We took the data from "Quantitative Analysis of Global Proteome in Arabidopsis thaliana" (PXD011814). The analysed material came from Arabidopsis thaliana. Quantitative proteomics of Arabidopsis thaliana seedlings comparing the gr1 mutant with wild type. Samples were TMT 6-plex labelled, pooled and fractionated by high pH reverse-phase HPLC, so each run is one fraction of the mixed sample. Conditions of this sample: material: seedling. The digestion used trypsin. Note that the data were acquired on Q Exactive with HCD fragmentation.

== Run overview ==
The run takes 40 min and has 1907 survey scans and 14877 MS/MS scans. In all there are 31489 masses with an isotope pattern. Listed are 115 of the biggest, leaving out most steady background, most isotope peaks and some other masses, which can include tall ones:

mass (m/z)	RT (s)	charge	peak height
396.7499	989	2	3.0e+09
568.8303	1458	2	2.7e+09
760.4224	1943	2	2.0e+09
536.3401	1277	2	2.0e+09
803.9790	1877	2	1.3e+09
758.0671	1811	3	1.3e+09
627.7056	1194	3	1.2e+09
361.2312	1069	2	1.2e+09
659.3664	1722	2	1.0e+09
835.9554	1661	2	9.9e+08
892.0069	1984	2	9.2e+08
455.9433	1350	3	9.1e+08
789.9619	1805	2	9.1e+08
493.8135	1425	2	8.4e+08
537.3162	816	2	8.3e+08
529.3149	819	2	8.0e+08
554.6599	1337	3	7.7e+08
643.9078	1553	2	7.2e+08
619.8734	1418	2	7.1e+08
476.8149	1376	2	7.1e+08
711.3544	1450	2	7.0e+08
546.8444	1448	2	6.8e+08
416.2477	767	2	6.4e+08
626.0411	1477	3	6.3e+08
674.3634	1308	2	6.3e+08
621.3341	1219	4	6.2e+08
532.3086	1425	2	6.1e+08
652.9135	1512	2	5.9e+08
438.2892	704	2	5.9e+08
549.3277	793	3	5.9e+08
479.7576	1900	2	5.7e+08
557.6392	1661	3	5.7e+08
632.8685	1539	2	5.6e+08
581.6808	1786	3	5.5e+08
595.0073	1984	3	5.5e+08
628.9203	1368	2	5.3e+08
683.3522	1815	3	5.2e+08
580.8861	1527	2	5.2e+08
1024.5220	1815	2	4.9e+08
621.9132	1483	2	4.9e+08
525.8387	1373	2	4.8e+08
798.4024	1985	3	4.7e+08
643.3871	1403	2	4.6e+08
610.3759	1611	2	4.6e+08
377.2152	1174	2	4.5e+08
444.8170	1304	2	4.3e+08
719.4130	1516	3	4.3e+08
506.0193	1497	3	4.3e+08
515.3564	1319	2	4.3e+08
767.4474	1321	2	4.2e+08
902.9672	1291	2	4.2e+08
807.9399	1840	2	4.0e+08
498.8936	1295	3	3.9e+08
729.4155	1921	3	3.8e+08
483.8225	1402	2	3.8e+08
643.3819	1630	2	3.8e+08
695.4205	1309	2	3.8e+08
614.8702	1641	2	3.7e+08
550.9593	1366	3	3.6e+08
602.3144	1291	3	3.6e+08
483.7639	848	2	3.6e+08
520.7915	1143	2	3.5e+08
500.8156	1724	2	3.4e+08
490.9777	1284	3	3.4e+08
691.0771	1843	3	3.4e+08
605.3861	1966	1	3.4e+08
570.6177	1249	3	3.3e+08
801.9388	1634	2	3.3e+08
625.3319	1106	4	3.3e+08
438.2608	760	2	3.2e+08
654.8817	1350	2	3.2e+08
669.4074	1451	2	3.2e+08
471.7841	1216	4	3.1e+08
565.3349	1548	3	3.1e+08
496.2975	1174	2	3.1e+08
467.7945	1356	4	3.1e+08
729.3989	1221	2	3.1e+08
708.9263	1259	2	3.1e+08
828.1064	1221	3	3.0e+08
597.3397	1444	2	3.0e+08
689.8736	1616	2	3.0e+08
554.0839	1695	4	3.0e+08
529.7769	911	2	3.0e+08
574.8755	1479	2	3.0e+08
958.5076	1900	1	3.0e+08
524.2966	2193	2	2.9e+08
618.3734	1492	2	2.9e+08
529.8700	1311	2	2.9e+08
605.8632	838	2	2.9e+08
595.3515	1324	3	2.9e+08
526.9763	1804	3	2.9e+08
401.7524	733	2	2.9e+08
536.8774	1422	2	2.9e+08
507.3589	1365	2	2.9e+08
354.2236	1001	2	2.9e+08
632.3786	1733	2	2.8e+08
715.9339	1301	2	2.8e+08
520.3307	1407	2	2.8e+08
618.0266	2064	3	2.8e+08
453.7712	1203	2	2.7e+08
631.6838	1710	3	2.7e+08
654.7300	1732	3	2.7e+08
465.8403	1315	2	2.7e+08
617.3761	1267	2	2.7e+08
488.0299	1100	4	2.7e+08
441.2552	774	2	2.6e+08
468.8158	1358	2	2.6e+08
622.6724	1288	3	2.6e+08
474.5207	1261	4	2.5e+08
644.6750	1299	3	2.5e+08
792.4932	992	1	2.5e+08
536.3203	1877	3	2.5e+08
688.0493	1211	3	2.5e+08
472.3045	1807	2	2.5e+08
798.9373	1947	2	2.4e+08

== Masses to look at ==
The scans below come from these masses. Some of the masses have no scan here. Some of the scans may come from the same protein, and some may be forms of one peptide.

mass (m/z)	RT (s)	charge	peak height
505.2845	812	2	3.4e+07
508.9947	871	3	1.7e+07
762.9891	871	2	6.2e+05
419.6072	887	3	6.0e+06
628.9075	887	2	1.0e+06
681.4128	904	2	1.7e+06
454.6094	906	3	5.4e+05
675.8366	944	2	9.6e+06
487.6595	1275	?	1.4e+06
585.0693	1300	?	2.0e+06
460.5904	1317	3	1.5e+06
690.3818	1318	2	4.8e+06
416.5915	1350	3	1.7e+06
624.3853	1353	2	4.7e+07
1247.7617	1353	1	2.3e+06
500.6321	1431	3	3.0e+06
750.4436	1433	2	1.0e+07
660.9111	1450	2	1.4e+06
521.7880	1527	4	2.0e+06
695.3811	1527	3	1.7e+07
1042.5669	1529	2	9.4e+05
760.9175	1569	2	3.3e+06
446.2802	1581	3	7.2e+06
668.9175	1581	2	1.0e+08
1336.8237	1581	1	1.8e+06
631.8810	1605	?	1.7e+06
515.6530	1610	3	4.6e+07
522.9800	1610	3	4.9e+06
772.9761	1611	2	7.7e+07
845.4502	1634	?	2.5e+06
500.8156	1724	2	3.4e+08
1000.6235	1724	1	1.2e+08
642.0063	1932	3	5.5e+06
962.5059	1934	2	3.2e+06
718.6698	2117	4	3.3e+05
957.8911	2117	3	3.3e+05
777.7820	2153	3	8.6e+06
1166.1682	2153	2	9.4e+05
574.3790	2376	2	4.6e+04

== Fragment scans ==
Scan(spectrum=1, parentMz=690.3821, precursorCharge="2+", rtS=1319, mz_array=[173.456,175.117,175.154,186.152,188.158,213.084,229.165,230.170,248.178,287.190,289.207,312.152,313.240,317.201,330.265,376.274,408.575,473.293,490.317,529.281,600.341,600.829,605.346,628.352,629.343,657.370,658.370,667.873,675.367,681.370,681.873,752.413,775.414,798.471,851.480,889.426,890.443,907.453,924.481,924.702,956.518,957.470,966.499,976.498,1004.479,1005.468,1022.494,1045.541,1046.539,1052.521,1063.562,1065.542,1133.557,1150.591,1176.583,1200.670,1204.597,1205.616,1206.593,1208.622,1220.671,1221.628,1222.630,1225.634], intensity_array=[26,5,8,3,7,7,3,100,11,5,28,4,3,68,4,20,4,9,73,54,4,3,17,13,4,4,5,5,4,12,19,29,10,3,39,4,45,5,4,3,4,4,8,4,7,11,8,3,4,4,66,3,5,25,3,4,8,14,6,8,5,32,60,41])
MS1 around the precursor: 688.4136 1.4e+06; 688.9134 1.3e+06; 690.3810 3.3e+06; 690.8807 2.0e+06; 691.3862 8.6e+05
Sequence: (tmt)-SPDVFDNK(tmt)
Probability correct: 0.99
Peak annotations: 230.170 = intact tag; 490.317 = y2+; 317.201 = b1+; 1063.562 = y7+; 529.281 = b3+; 890.443 = b6+; 851.480 = y5+; 752.413 = y4+; 289.207 = a1+; 376.274 = y1+; 681.873 = p-NH3++; 605.346 = y3+; 628.352 = b4+; 681.370 = p-H2O++; 775.414 = b5+; 473.293 = y2-NH3+; 966.499 = y6+; 1004.479 = b7+; 213.084 = internal-PD; 1046.539 = y7-NH3+; 312.152 = internal-PDV; 1045.541 = y7-H2O+

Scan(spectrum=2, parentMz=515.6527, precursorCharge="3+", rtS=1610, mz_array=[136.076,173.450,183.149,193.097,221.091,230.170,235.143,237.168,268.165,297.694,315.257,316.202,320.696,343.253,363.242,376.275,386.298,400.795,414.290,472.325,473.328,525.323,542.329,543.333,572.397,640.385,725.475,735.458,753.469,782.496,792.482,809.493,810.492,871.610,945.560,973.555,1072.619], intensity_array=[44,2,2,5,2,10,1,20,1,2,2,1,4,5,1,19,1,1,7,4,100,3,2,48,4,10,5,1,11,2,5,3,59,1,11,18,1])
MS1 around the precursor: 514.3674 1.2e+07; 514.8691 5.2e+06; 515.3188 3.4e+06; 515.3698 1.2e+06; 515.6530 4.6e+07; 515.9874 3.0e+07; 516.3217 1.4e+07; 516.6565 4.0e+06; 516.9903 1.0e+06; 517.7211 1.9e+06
Sequence: (tmt)-LAEPIGYVPK(tmt)
Probability correct: 0.99
Peak annotations: 473.328 = y2+; 810.492 = b6+; 543.333 = b3+; 136.076 = imm. Y; 237.168 = y2++; 376.275 = y1+; 973.555 = b7+; 945.560 = a7+; 753.469 = b5+; 230.170 = intact tag; 640.385 = b4+; 414.290 = b2+; 193.097 = internal-GY-CO; 343.253 = b1+; 725.475 = a5+; 792.482 = y5+; 572.397 = y3+; 525.323 = b3-H2O+; 221.091 = internal-GY; 782.496 = a6+; 315.257 = a1+; 268.165 = internal-PIG; 735.458 = y4+; 1072.619 = b8+; 386.298 = a2+

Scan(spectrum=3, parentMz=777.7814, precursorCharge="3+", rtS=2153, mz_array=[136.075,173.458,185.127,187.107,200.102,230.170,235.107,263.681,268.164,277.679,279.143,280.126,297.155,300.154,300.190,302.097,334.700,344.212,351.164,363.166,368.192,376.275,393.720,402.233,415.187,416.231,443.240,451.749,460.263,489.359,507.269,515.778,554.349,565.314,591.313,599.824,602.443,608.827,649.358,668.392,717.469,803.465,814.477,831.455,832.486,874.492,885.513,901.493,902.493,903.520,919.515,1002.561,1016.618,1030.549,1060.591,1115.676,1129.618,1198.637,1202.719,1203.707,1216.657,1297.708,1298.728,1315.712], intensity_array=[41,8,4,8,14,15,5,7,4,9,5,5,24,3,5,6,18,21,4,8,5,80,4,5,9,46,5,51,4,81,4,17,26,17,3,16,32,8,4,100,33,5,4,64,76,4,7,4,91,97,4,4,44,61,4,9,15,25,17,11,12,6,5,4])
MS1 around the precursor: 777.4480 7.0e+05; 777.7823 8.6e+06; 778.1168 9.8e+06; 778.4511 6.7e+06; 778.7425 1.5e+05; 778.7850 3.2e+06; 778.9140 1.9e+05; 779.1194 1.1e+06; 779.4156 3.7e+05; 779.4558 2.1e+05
Sequence: (tmt)-NPLNYAQVSVLADDILK(tmt)
Probability correct: 0.99
Peak annotations: 668.392 = b4+; 902.493 = b6+; 489.359 = y2+; 376.275 = y1+; 831.455 = b5+; 1030.549 = b7+; 1016.618 = y7+; 136.075 = imm. Y; 717.469 = y4+; 602.443 = y3+; 554.349 = b3+; 1198.637 = b9-H2O+; 344.212 = b1+; 1202.719 = y9+; 230.170 = intact tag; 1129.618 = b8+; 200.102 = internal-AQ; 1216.657 = b9+; 1115.676 = y8+; 187.107 = internal-VS; 363.166 = internal-YAQ; 1297.708 = b10-H2O+; 302.097 = internal-ADD; 803.465 = a5+; 235.107 = internal-YA; 300.190 = internal-SVL; 1002.561 = a7+; 185.127 = internal-LA; 874.492 = a6+; 1315.712 = b10+; 300.154 = internal-LAD

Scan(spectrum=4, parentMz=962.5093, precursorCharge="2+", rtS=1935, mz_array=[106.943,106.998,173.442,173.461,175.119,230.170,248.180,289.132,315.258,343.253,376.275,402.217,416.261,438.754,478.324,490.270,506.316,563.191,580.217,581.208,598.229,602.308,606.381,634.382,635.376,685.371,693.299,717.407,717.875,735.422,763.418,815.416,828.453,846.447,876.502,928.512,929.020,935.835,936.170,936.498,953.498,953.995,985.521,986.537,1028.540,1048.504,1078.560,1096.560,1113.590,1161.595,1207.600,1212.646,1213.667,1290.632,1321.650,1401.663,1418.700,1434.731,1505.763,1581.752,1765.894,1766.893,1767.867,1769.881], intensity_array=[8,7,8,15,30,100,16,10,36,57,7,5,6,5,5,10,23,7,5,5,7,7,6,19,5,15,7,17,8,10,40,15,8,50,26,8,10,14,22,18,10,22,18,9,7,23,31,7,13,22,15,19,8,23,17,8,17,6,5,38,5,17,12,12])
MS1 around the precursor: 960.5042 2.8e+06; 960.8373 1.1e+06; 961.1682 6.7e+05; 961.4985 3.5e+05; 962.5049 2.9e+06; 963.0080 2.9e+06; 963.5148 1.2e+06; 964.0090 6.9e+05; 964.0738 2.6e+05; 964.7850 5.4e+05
Sequence: (tmt)-IYQEISDENLALMR
Probability correct: 0.99
Peak annotations: 230.170 = intact tag; 343.253 = b1+; 846.447 = y7+; 763.418 = b4+; 1581.752 = y13+; 315.258 = a1+; 1078.560 = b7+; 175.119 = y1+; 876.502 = b5+; 1290.632 = y11+; 1048.504 = y9+; 506.316 = b2+; 953.995 = p-NH3++; 1161.595 = y10+; 634.382 = b3+; 1418.700 = y12+; 1321.650 = b9+; 717.407 = y6+; 1207.600 = b8+; 953.498 = p-H2O++; 289.132 = y2-NH3+; 735.422 = a4+; 1401.663 = y12-NH3+; 1434.731 = b10+; 606.381 = a3+; 402.217 = y3-NH3+; 1505.763 = b11+; 478.324 = a2+

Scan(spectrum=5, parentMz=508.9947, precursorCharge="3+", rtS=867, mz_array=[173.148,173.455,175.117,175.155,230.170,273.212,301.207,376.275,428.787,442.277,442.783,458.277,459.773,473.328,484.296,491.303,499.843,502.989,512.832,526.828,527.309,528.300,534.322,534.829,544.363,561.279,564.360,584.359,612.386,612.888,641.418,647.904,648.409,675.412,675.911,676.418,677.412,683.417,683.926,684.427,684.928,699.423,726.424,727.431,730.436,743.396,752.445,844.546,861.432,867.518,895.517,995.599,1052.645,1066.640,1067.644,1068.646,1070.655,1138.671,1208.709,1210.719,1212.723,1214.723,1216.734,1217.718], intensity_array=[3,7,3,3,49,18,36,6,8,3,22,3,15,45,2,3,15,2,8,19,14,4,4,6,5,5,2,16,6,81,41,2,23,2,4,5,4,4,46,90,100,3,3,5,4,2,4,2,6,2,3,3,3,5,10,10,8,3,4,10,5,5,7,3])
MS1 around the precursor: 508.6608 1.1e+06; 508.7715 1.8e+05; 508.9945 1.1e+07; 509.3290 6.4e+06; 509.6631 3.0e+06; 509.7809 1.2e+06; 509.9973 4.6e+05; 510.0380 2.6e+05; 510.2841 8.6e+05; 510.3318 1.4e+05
Sequence: (tmt)-APEK(tmt)PAPK(tmt)
Probability correct: 0.99
Peak annotations: 612.888 = y7++; 230.170 = intact tag; 473.328 = y2+; 641.418 = y4+; 301.207 = b1+; 442.783 = b4++; 526.828 = b6++; 273.212 = a1+; 584.359 = internal-PEK(tmt); 499.843 = y5++; 376.275 = y1+; 544.363 = y3+; 752.445 = internal-PEK(tmt)PA; 1052.645 = b6+; 502.989 = p-H2O+++; 564.360 = y6++

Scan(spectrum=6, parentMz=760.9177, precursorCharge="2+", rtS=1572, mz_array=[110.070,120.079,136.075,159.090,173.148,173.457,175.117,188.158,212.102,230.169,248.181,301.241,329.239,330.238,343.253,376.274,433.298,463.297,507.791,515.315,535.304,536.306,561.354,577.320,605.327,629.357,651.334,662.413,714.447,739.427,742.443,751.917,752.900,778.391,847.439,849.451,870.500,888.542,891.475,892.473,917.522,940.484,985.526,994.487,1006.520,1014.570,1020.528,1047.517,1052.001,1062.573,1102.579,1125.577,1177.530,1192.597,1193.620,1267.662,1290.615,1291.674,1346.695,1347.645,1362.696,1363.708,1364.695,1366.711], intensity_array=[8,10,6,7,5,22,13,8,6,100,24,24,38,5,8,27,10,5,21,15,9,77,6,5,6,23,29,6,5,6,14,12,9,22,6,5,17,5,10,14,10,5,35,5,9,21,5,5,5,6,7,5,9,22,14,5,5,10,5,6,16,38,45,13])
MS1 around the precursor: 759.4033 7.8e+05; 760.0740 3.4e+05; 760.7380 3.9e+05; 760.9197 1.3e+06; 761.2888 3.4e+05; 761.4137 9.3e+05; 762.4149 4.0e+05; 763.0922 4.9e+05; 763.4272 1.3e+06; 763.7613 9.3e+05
Sequence: (tmt)-VWNLQN(deam)C(cam)K(tmt)
Probability correct: 0.99
Peak annotations: 230.169 = intact tag; 536.306 = y2+; 329.239 = b1+; 985.526 = b6+; 651.334 = y3+; 376.274 = y1+; 301.241 = a1+; 629.357 = b3+; 1192.597 = y7+; 870.500 = b5+; 515.315 = b2+; 892.473 = y5+; 742.443 = b4+; 751.917 = p-H2O++; 1006.520 = y6+; 159.090 = imm. W; 714.447 = a4+

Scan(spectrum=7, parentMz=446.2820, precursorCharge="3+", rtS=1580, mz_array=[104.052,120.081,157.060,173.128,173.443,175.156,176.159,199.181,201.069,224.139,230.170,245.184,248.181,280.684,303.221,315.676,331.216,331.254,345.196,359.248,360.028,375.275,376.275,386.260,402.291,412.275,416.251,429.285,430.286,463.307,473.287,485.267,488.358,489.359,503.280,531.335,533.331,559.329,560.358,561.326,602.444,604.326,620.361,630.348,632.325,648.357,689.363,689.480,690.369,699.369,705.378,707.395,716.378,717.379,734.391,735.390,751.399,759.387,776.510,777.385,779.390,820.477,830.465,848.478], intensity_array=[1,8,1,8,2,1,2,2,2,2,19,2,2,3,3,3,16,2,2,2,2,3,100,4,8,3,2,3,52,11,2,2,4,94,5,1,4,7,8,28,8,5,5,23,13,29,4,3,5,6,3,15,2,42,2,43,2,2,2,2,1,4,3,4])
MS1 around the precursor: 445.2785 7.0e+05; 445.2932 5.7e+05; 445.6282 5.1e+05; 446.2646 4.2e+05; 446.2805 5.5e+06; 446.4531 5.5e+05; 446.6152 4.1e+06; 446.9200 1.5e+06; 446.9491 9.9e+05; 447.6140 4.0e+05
Sequence: (tmt)-TVMSSIIK(tmt)
Probability correct: 0.99
Peak annotations: 376.275 = y1+; 489.359 = y2+; 430.286 = b2+; 735.390 = b5+; 717.379 = b5-H2O+; 648.357 = b4+; 561.326 = b3+; 630.348 = b4-H2O+; 230.170 = intact tag; 331.216 = b1+; 707.395 = a5+; 602.444 = y3+; 402.291 = a2+; 620.361 = a4+; 820.477 = a6+; 533.331 = a3+; 848.478 = b6+; 830.465 = b6-H2O+; 412.275 = b2-H2O+; 689.480 = y4+; 303.221 = a1+; 776.510 = y5+; 359.248 = y1-NH3+; 245.184 = y2++; 104.052 = imm. M

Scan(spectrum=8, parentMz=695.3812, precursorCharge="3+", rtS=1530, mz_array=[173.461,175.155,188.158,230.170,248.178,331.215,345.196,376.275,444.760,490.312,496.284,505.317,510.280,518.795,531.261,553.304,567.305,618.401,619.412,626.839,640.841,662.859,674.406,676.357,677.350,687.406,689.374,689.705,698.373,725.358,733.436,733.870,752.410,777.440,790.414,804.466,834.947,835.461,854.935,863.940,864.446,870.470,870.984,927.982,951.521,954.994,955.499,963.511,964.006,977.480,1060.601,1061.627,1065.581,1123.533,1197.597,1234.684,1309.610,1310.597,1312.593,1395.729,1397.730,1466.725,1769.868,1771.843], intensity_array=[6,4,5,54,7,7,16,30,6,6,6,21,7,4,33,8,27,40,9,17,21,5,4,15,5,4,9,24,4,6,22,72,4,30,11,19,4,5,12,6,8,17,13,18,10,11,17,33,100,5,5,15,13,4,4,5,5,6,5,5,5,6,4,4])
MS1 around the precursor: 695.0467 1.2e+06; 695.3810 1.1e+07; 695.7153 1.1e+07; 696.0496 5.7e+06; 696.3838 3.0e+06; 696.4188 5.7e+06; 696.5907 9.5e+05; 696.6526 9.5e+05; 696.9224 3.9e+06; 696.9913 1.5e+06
Sequence: (tmt)-DADK(tmt)MNFADIEK(tmt)
Probability correct: 0.99
Peak annotations: 733.870 = b9++; 230.170 = intact tag; 618.401 = y3+; 531.261 = b3+; 777.440 = y9++; 376.275 = y1+; 567.305 = b6++; 689.705 = p-NH3+++; 733.436 = y4+; 640.841 = b7++; 505.317 = y2+; 804.466 = y5+; 870.470 = y11++; 345.196 = b1+; 676.357 = b8++; 1065.581 = y7+; 854.935 = b11++; 790.414 = b10++; 951.521 = y6+; 689.374 = p-H2O+++; 510.280 = b5++; 444.760 = b4++; 1466.725 = b9+; 725.358 = b9-NH3++; 834.947 = y10++

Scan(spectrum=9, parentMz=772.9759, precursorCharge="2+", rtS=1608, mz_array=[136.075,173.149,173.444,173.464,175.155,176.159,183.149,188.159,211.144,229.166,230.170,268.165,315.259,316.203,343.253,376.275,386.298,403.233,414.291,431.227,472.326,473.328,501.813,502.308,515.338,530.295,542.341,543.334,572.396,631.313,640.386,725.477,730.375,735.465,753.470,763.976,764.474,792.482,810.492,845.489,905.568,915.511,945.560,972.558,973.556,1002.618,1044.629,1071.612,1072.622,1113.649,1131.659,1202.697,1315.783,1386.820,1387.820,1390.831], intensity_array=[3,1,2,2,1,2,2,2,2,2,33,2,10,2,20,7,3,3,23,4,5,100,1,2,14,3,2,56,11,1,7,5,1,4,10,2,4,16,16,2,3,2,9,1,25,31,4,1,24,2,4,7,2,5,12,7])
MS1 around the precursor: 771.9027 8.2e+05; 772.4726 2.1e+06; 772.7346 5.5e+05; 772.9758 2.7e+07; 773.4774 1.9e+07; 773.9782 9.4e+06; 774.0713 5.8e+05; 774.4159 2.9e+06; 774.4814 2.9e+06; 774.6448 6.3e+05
The same neutral mass as scan 2, in a different charge state and at about the same time. Shared peaks include that scan's b6+, b7+, b8+, y1+, y2+, y3+, y4+ and y5+.
Sequence: (tmt)-LAEPIGYVPK(tmt)
Probability correct: 0.99
Peak annotations: 473.328 = y2+; 543.334 = b3+; 230.170 = intact tag; 1002.618 = y7+; 973.556 = b7+; 1072.622 = b8+; 414.291 = b2+; 343.253 = b1+; 810.492 = b6+; 792.482 = y5+; 515.338 = a3+; 572.396 = y3+; 315.259 = a1+; 753.470 = b5+; 945.560 = a7+; 640.386 = b4+; 376.275 = y1+; 1202.697 = y9+; 725.477 = a5+; 1131.659 = y8+; 431.227 = internal-PIGY; 1044.629 = a8+; 735.465 = y4+; 764.474 = p-H2O++ M+1; 386.298 = a2+; 136.075 = imm. Y; 530.295 = internal-PIGYV; 905.568 = y6+; 763.976 = p-H2O++; 183.149 = internal-PI-CO; 268.165 = internal-PIG; 211.144 = internal-PI; 1113.649 = y8-H2O+; 501.813 = y7++

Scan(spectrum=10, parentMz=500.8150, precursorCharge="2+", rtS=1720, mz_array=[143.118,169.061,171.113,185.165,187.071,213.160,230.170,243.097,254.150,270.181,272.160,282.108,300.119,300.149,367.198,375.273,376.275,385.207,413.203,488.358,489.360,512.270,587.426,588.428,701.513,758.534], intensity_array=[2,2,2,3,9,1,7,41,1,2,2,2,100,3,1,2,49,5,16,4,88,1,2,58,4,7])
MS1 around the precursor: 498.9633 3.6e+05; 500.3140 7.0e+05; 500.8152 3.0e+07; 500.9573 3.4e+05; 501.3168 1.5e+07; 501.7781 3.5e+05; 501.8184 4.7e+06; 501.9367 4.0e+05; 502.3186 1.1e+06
Sequence: (ac)-AEGLVLK(tmt)
Probability correct: 0.99
Peak annotations: 300.119 = b3+; 489.360 = y2+; 588.428 = y3+; 376.275 = y1+; 243.097 = b2+; 413.203 = b4+; 187.071 = internal-EG; 230.170 = intact tag; 758.534 = y5+; 385.207 = a4+; 701.513 = y4+; 185.165 = internal-LV-CO; 143.118 = internal-GL-CO; 282.108 = b3-H2O+; 169.061 = internal-EG-H2O; 171.113 = internal-GL; 270.181 = internal-GLV; 213.160 = internal-LV; 512.270 = b5+

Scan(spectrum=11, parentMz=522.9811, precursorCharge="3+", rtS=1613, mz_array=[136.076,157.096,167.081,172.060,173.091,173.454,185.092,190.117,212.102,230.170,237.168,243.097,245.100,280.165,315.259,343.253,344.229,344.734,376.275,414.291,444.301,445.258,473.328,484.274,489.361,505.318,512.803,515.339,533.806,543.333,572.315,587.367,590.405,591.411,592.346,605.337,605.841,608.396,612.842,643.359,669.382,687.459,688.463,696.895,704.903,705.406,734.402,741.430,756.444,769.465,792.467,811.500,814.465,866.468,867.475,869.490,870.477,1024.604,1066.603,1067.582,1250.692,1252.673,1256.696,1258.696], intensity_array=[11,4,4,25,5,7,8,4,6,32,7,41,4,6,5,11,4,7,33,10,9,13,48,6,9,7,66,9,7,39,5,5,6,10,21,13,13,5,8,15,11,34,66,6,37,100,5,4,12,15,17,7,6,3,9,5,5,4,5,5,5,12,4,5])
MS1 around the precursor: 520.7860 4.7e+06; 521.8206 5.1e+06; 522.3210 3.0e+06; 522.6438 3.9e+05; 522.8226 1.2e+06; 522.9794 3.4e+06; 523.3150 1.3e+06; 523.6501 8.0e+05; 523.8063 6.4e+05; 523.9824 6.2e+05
Sequence: unassigned

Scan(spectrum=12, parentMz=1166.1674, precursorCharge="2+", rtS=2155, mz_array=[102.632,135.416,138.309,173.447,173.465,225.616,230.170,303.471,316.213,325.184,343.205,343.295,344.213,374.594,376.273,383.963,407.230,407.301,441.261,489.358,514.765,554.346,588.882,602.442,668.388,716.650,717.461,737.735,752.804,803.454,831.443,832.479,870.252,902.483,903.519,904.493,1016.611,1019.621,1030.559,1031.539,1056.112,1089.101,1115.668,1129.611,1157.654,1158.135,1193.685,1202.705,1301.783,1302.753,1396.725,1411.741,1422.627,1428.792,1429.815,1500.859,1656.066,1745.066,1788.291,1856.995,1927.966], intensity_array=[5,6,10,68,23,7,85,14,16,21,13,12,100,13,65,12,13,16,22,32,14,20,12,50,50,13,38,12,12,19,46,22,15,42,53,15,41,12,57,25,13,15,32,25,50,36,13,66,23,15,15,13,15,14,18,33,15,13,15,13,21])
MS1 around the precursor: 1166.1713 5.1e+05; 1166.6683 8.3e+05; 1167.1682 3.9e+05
Same neutral mass as scan 3, in a different charge state and at about the same time. Shared peaks include that scan's b8+, y1+, y2+, y3+, y4+, y7+, y8+ and y9+.
Sequence: (tmt)-NPLNYAQVSVLADDILK(tmt)
Probability correct: 0.99
Peak annotations: 344.213 = b1+; 230.170 = intact tag; 1202.705 = y9+; 376.273 = y1+; 1030.559 = b7+; 903.519 = y6+; 602.442 = y3+; 1157.654 = p-NH3++; 668.388 = b4+; 831.443 = b5+; 902.483 = b6+; 1016.611 = y7+; 717.461 = y4+; 1500.859 = y12+; 1115.668 = y8+; 489.358 = y2+; 1129.611 = b8+; 1301.783 = y10+; 441.261 = b2+; 832.479 = y13++; 325.184 = internal-PLN; 554.346 = b3+; 803.454 = a5+; 1429.815 = y11+; 316.213 = a1+; 1428.792 = b11+; 1411.741 = b11-NH3+

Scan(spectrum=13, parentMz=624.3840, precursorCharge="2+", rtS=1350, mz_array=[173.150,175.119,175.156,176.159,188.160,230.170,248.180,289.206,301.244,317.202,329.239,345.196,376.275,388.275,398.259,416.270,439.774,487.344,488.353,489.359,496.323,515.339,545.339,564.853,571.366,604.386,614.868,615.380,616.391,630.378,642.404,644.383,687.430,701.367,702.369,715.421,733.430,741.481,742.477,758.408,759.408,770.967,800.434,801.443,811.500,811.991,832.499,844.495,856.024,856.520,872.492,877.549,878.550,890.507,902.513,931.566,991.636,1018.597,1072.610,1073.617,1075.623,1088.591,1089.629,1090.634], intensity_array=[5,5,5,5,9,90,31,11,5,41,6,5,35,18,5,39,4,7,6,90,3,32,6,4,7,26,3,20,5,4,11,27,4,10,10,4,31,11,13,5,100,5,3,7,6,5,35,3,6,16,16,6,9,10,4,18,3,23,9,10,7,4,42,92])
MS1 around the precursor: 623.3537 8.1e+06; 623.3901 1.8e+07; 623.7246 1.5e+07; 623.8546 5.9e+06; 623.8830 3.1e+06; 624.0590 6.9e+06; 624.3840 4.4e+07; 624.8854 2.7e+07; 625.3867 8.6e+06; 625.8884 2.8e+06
Sequence: (tmt)-SVVEDLK(tmt)
Probability correct: 0.99
Peak annotations: 759.408 = b5+; 230.170 = intact tag; 489.359 = y2+; 317.202 = b1+; 416.270 = b2+; 832.499 = y5+; 376.275 = y1+; 515.339 = b3+; 733.430 = y4+; 644.383 = b4+; 604.386 = y3+; 615.380 = p-H2O++; 388.275 = a2+; 931.566 = y6+; 872.492 = b6+; 289.206 = a1+; 487.344 = a3+; 616.391 = a4+; 398.259 = b2-H2O+; 715.421 = y4-H2O+; 844.495 = a6+

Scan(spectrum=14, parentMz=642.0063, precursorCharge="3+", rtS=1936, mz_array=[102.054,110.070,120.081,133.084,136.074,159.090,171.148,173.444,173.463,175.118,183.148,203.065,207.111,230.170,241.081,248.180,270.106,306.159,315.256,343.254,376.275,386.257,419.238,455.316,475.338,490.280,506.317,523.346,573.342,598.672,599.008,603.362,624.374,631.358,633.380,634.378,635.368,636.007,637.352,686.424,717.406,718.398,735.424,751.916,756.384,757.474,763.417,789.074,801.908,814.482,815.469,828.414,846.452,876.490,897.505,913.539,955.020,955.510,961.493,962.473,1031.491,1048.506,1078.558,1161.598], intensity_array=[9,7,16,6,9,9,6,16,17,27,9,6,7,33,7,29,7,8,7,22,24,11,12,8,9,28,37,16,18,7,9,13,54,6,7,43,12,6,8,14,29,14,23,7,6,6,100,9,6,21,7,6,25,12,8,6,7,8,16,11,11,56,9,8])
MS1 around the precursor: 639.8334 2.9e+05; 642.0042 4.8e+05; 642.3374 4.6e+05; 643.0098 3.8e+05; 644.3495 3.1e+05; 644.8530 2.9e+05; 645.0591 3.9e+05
The same neutral mass as scan 4, in a different charge state and at about the same time. Recurring here: scan 4's b3+, b4+, b7+, y1+, y6+, y7+, y9+ and y10+.
Sequence: (tmt)-IYQEISDENLALMR
Probability correct: 0.99
Peak annotations: 763.417 = b4+; 1048.506 = y9+; 634.378 = b3+; 506.317 = b2+; 230.170 = intact tag; 717.406 = y6+; 490.280 = y4+; 175.118 = y1+; 846.452 = y7+; 735.424 = a4+; 343.254 = b1+; 603.362 = y5+; 419.238 = y3+; 1031.491 = y9-NH3+; 136.074 = imm. Y; 1078.558 = b7+; 102.054 = imm. E; 1161.598 = y10+; 306.159 = y2+; 315.256 = a1+; 636.007 = p-H2O+++; 203.065 = internal-SD

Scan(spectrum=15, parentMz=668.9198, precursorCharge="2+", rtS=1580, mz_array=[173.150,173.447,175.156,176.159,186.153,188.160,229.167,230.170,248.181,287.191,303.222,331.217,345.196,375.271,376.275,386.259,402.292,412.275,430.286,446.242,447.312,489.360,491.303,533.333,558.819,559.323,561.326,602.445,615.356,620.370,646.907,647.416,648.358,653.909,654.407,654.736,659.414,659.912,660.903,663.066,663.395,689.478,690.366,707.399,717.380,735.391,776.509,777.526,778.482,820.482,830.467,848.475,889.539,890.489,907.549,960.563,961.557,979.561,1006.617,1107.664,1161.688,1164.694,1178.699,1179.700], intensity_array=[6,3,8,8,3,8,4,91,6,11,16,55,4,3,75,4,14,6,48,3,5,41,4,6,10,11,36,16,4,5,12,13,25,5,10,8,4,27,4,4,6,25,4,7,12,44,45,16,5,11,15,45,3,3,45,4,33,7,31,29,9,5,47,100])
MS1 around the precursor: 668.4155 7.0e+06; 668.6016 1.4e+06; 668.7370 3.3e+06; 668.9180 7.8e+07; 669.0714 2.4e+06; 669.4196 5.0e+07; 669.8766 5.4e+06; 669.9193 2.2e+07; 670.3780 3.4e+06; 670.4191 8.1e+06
The same neutral mass as scan 7, in a different charge state and at about the same time. Shared peaks include scan 7's b4+, b5+, b6+, y1+, y2+, y3+, y4+ and y5+.
Sequence: (tmt)-TVMSSIIK(tmt)
Probability correct: 0.99
Peak annotations: 230.170 = intact tag; 376.275 = y1+; 331.217 = b1+; 430.286 = b2+; 776.509 = y5+; 848.475 = b6+; 907.549 = y6+; 735.391 = b5+; 489.360 = y2+; 561.326 = b3+; 961.557 = b7+; 1006.617 = y7+; 659.912 = p-H2O++; 648.358 = b4+; 689.478 = y4+; 303.222 = a1+; 602.445 = y3+; 830.467 = b6-H2O+; 402.292 = a2+; 717.380 = b5-H2O+; 820.482 = a6+; 707.399 = a5+; 412.275 = b2-H2O+; 533.333 = a3+; 889.539 = y6-H2O+

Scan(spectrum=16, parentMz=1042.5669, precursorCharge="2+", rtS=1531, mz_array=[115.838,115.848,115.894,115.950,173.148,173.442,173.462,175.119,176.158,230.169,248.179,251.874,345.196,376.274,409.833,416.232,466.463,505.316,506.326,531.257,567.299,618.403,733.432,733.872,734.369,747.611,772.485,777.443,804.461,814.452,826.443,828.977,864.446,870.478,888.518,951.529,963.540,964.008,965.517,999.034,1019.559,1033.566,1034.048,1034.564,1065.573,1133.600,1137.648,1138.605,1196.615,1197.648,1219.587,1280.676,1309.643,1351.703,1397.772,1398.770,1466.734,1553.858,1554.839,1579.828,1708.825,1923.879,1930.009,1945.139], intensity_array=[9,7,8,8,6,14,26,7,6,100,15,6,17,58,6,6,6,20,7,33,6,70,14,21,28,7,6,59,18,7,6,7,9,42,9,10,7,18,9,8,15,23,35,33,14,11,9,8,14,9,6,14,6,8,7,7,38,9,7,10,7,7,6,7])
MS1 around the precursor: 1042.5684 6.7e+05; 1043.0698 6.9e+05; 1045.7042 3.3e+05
The same neutral mass as scan 8, in a different charge state and at about the same time. Shared peaks include that scan's y2+, y3+, y4+, y5+, y6+, y7+, y9++ and y11++.
Sequence: (tmt)-DADK(tmt)MNFADIEK(tmt)
Probability correct: 0.99
Peak annotations: 230.169 = intact tag; 618.403 = y3+; 777.443 = y9++; 376.274 = y1+; 870.478 = y11++; 1466.734 = b9+; 1034.048 = p-NH3++; 531.257 = b3+; 734.369 = b9++ M+1; 1033.566 = p-H2O++; 733.872 = b9++; 505.316 = y2+; 804.461 = y5+; 345.196 = b1+; 1019.559 = b5+; 1280.676 = b7+; 733.432 = y4+; 1065.573 = y7+; 1196.615 = y8+; 1133.600 = b6+; 1579.828 = b10+; 951.529 = y6+; 1553.858 = y9+; 888.518 = b4+; 1351.703 = b8+; 826.443 = y10-NH3++; 416.232 = b2+; 567.299 = b6++

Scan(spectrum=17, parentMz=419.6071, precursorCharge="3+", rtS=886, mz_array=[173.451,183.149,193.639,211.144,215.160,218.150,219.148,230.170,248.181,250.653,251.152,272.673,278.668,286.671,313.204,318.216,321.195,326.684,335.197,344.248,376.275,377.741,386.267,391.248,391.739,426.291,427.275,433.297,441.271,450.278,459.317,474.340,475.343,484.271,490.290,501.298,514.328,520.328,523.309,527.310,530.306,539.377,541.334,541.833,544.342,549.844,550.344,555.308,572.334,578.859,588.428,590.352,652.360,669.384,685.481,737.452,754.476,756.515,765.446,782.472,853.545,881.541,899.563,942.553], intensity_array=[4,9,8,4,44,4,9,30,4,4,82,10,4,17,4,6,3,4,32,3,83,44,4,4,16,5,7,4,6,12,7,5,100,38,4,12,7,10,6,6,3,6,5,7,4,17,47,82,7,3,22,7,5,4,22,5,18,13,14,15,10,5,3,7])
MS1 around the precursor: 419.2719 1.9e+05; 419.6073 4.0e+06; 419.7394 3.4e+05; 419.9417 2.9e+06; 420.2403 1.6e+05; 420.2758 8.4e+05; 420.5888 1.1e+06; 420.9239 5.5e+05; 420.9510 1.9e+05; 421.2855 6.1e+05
Sequence: (tmt)-RDAPIVK(tmt)
Probability correct: 0.99
Peak annotations: 475.343 = y2+; 376.275 = y1+; 555.308 = b3-NH3+; 251.152 = b2++; 484.271 = b2-NH3+; 335.197 = b4++; 230.170 = intact tag; 685.481 = y4+; 588.428 = y3+; 754.476 = a5+; 286.671 = b3++; 391.739 = b5++; 782.472 = b5+; 765.446 = b5-NH3+; 756.515 = y5+; 501.298 = b2+; 853.545 = a6+; 183.149 = internal-PI-CO; 193.639 = b1++; 427.275 = y6-H2O++; 572.334 = b3+; 441.271 = b6++; 652.360 = b4-NH3+; 881.541 = b6+; 544.342 = a3+; 326.684 = b4-NH3++; 386.267 = b1+; 669.384 = b4+; 211.144 = internal-PI

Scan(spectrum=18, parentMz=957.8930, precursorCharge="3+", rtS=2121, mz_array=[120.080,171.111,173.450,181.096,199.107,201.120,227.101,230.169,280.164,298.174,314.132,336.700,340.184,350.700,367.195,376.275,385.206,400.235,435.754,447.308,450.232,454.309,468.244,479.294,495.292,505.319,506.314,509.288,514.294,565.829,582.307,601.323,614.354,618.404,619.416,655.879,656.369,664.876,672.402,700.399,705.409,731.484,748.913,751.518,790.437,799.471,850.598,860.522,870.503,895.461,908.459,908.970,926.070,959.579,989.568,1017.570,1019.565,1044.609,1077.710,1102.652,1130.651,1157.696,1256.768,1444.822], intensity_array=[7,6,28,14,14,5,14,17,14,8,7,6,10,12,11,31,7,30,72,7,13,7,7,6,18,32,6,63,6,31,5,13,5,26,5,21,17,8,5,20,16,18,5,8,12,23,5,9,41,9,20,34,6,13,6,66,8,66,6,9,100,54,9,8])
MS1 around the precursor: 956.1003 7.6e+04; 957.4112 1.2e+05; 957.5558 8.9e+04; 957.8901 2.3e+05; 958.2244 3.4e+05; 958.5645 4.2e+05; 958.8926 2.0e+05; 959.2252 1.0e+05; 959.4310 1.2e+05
Sequence: (tmt)-FHSVVAFLPTVSTVLSPEIIEK(tmt)
Probability correct: 0.99
Peak annotations: 1130.651 = b8+; 435.754 = b6++; 1044.609 = y7+; 1017.570 = b7+; 509.288 = b7++; 1157.696 = y8+; 870.503 = b6+; 505.319 = y2+; 565.829 = b8++; 376.275 = y1+; 400.235 = b5++; 618.404 = y3+; 799.471 = b5+; 655.879 = b10-H2O++; 700.399 = b4+; 731.484 = y4+; 230.169 = intact tag; 705.409 = b11-H2O++; 280.164 = internal-PTV-H2O; 181.096 = internal-PT-H2O; 227.101 = internal-PE; 199.107 = internal-PT; 601.323 = b3+; 350.700 = b4++; 340.184 = internal-PEI; 1102.652 = a8+; 1256.768 = y9+; 860.522 = y5+; 664.876 = b10++; 1444.822 = y11+; 298.174 = internal-PTV; 314.132 = internal-SPE; 120.080 = imm. F; 385.206 = internal-PTVS; 479.294 = y6++; 514.294 = b2+; 989.568 = a7+; 171.111 = internal-VA; 748.913 = b12-H2O++; 614.354 = b9++; 672.402 = a4+

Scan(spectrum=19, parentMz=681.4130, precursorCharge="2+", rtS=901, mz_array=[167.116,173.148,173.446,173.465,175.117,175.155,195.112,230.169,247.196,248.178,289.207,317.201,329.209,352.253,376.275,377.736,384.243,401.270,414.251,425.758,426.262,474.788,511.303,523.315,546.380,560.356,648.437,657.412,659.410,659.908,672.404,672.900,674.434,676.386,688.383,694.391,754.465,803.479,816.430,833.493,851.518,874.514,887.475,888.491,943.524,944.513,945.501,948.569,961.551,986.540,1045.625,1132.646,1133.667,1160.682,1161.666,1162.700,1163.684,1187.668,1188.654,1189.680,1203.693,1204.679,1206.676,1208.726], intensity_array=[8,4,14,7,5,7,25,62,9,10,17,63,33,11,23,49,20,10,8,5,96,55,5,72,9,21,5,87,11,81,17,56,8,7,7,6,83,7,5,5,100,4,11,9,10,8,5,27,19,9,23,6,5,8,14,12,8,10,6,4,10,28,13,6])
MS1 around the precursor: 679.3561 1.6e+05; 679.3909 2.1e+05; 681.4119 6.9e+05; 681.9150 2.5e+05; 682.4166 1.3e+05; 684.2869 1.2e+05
Sequence: (tmt)-SPPPPPPSK(tmt)
Probability correct: 0.99
Peak annotations: 851.518 = y6+; 426.262 = y6++; 657.412 = y4+; 754.465 = y5+; 523.315 = y8++; 317.201 = b1+; 230.169 = intact tag; 672.900 = p-NH3++; 474.788 = y7++; 377.736 = y5++; 329.209 = y4++; 948.569 = y7+; 195.112 = internal-PP; 376.275 = y1+; 1045.625 = y8+; 560.356 = y3+; 289.207 = a1+; 672.404 = p-H2O++; 986.540 = b8+; 167.116 = internal-PP-CO; 414.251 = b2+; 511.303 = b3+

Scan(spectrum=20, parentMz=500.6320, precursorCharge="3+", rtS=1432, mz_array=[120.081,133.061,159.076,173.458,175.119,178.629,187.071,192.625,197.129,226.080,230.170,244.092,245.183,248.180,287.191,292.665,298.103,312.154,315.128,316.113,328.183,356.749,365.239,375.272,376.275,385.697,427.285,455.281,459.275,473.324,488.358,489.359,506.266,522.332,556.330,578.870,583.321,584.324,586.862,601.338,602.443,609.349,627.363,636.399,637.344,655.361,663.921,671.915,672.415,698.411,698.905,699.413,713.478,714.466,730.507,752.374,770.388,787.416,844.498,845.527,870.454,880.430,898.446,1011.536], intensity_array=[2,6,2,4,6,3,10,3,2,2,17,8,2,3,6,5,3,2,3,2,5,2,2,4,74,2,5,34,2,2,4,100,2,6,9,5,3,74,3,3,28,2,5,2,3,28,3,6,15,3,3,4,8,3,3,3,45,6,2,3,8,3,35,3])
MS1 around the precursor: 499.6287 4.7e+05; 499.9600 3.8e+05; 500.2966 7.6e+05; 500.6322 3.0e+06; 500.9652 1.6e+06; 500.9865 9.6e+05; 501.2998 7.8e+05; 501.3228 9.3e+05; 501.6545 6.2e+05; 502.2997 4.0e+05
Sequence: (tmt)-GPAEADQLLK(tmt)
Probability correct: 0.99
Peak annotations: 489.359 = y2+; 376.275 = y1+; 584.324 = b4+; 770.388 = b6+; 898.446 = b7+; 455.281 = b3+; 655.361 = b5+; 602.443 = y3+; 230.170 = intact tag; 187.071 = internal-AD; 556.330 = a4+; 713.478 = y4-NH3+; 244.092 = internal-DQ; 870.454 = a7+; 287.191 = b1+; 427.285 = a3+; 627.363 = a5+; 1011.536 = b8+; 637.344 = b5-H2O+; 730.507 = y4+; 880.430 = b7-H2O+; 298.103 = internal-EAD-H2O; 752.374 = b6-H2O+; 845.527 = y5+; 315.128 = internal-ADQ; 245.183 = y2++; 159.076 = internal-AD-CO; 316.113 = internal-EAD

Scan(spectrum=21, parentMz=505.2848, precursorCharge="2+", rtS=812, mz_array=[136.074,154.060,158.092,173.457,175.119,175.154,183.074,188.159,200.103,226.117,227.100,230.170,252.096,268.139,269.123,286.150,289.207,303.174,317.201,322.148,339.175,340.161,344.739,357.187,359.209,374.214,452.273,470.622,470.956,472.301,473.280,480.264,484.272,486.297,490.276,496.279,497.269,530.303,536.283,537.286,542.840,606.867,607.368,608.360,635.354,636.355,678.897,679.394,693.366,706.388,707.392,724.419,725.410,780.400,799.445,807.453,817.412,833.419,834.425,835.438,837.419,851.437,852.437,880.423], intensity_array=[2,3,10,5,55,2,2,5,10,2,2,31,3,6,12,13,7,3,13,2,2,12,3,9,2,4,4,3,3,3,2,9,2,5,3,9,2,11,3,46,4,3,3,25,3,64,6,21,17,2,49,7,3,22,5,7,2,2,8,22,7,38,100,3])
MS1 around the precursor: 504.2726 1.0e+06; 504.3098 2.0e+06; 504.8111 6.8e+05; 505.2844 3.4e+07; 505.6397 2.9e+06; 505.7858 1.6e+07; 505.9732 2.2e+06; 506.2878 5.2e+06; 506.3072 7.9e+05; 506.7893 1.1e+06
Sequence: (tmt)-SYGVAQR
Probability correct: 0.99
Peak annotations: 636.355 = b4+; 175.119 = y1+; 707.392 = b5+; 537.286 = b3+; 230.170 = intact tag; 608.360 = a4+; 679.394 = a5+; 693.366 = y6+; 317.201 = b1+; 286.150 = y2-NH3+; 530.303 = y5+; 200.103 = internal-AQ; 158.092 = y1-NH3+; 480.264 = b2+; 357.187 = y3-NH3+; 496.279 = p-H2O++; 289.207 = a1+; 374.214 = y3+; 452.273 = a2+; 303.174 = y2+; 473.280 = y4+; 136.074 = imm. Y

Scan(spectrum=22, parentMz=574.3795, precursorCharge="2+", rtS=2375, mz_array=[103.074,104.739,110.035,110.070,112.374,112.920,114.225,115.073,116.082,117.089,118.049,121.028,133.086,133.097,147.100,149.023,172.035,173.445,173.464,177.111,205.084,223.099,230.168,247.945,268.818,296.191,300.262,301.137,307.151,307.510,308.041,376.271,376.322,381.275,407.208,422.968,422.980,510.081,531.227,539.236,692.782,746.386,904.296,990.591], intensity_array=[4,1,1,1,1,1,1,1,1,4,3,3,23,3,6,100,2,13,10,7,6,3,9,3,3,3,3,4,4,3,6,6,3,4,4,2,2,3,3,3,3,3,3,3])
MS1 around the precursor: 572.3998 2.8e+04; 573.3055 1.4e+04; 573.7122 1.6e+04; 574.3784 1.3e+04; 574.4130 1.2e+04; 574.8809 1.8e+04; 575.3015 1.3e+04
Sequence: no peptide assigned

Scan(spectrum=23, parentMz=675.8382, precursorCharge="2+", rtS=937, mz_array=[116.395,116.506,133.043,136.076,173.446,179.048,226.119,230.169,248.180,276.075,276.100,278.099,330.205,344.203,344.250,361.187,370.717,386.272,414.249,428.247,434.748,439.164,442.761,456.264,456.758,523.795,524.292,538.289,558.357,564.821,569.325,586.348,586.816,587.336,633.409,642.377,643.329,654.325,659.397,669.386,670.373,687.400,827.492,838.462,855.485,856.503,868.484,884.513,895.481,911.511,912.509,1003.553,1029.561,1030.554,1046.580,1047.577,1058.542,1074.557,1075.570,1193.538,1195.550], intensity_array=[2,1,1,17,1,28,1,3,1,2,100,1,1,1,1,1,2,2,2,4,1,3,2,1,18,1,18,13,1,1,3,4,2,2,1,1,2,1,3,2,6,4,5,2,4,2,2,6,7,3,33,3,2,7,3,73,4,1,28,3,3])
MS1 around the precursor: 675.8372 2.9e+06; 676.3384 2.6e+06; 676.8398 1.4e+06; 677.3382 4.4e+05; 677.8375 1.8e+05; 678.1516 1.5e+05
Sequence: (tmt)-RAETPAGYPC(cam)
Probability correct: 0.99
Peak annotations: 276.100 = y2+; 1047.577 = a8+; 912.509 = b7+; 179.048 = y1+; 1075.570 = b8+; 456.758 = b7++; 136.076 = imm. Y; 538.289 = b8++; 895.481 = b7-NH3+; 884.513 = a7+; 670.373 = b4-NH3+; 827.492 = a6+; 586.348 = b3+; 687.400 = b4+; 428.247 = b6++; 1058.542 = b8-NH3+; 855.485 = b6+; 439.164 = y3+; 659.397 = a4+; 569.325 = b3-NH3+; 230.169 = intact tag; 386.272 = b1+; 586.816 = b9++; 669.386 = b4-H2O+; 838.462 = b6-NH3+; 558.357 = a3+; 226.119 = internal-PAG; 133.043 = imm. C(cam)

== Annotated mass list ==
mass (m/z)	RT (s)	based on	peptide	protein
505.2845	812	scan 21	(tmt)-SYGVAQR	RACK1B (or a close relative)
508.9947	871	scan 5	(tmt)-APEK(tmt)PAPK(tmt)	At5g55070
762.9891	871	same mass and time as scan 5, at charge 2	(tmt)-APEK(tmt)PAPK(tmt)	At5g55070
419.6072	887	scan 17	(tmt)-RDAPIVK(tmt)	PER12
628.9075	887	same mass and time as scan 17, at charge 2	(tmt)-RDAPIVK(tmt)	PER12
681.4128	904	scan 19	(tmt)-SPPPPPPSK(tmt)	At5g55070
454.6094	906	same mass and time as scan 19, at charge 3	(tmt)-SPPPPPPSK(tmt)	At5g55070
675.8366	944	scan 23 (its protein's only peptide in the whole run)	(tmt)-RAETPAGYPC(cam)	GLP1 (rests on one peptide)
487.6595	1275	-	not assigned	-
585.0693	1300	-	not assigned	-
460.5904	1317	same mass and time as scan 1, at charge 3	(tmt)-SPDVFDNK(tmt)	PER12
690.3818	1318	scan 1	(tmt)-SPDVFDNK(tmt)	PER12
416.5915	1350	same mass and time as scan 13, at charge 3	(tmt)-SVVEDLK(tmt)	RACK1B (or a close relative)
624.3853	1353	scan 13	(tmt)-SVVEDLK(tmt)	RACK1B (or a close relative)
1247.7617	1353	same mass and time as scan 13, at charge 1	(tmt)-SVVEDLK(tmt)	RACK1B (or a close relative)
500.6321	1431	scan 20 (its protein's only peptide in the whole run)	(tmt)-GPAEADQLLK(tmt)	G6PD5 (rests on one peptide)
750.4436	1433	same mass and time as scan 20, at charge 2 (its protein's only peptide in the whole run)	(tmt)-GPAEADQLLK(tmt)	G6PD5 (rests on one peptide)
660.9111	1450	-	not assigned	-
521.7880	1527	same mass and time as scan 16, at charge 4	(tmt)-DADK(tmt)MNFADIEK(tmt)	At5g55070
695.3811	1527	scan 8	(tmt)-DADK(tmt)MNFADIEK(tmt)	At5g55070
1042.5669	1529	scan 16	(tmt)-DADK(tmt)MNFADIEK(tmt)	At5g55070
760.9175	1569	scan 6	(tmt)-VWNLQN(deam)C(cam)K(tmt)	RACK1B (or a close relative)
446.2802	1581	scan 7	(tmt)-TVMSSIIK(tmt)	SIR
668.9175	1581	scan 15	(tmt)-TVMSSIIK(tmt)	SIR
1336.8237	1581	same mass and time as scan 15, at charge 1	(tmt)-TVMSSIIK(tmt)	SIR
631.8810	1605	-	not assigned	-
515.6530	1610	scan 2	(tmt)-LAEPIGYVPK(tmt)	SIR
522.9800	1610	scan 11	not assigned	-
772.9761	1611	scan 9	(tmt)-LAEPIGYVPK(tmt)	SIR
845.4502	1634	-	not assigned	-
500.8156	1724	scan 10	(ac)-AEGLVLK(tmt)	RACK1B (or a close relative)
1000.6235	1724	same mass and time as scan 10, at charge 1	(ac)-AEGLVLK(tmt)	RACK1B (or a close relative)
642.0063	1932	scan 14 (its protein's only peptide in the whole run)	(tmt)-IYQEISDENLALMR	RBCX2 (rests on one peptide)
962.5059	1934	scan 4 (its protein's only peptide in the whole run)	(tmt)-IYQEISDENLALMR	RBCX2 (rests on one peptide)
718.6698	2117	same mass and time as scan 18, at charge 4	(tmt)-FHSVVAFLPTVSTVLSPEIIEK(tmt)	ATPC
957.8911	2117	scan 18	(tmt)-FHSVVAFLPTVSTVLSPEIIEK(tmt)	ATPC
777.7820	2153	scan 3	(tmt)-NPLNYAQVSVLADDILK(tmt)	ATPC
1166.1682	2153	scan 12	(tmt)-NPLNYAQVSVLADDILK(tmt)	ATPC
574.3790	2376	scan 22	not assigned	-

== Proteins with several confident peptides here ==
- Scans 1 and 17: 2 peptides of Peroxidase 12 (PER12, Q96520). These scans cover residues 36-42 and 262-269 of its 358 residues.
- Scans 2, 7, 9 and 15: 2 peptides of Assimilatory sulfite reductase (ferredoxin), chloroplastic (SIR, Q9LZ66). These scans cover residues 182-189 and 341-350 of its 642 residues.
- Scans 3, 12 and 18: 2 peptides of ATP synthase subunit gamma, mitochondrial (ATPC, Q96250). These scans cover residues 173-189 and 203-224 of its 325 residues.
- Scans 5, 8, 16 and 19: 3 peptides of Dihydrolipoyllysine-residue succinyltransferase component of 2-oxoglutarate dehydrogenase complex 1, mitochondrial (At5g55070, Q9FLQ4). These scans cover residues 183-190, 213-221 and 345-356 of its 464 residues.
- Scans 6, 10, 13 and 21: 4 peptides of Small ribosomal subunit protein RACK1y (RACK1B, Q9C4Z6). These scans cover residues 2-8, 51-57, 177-184 and 266-272 of its 326 residues. Each could also come from a close relative.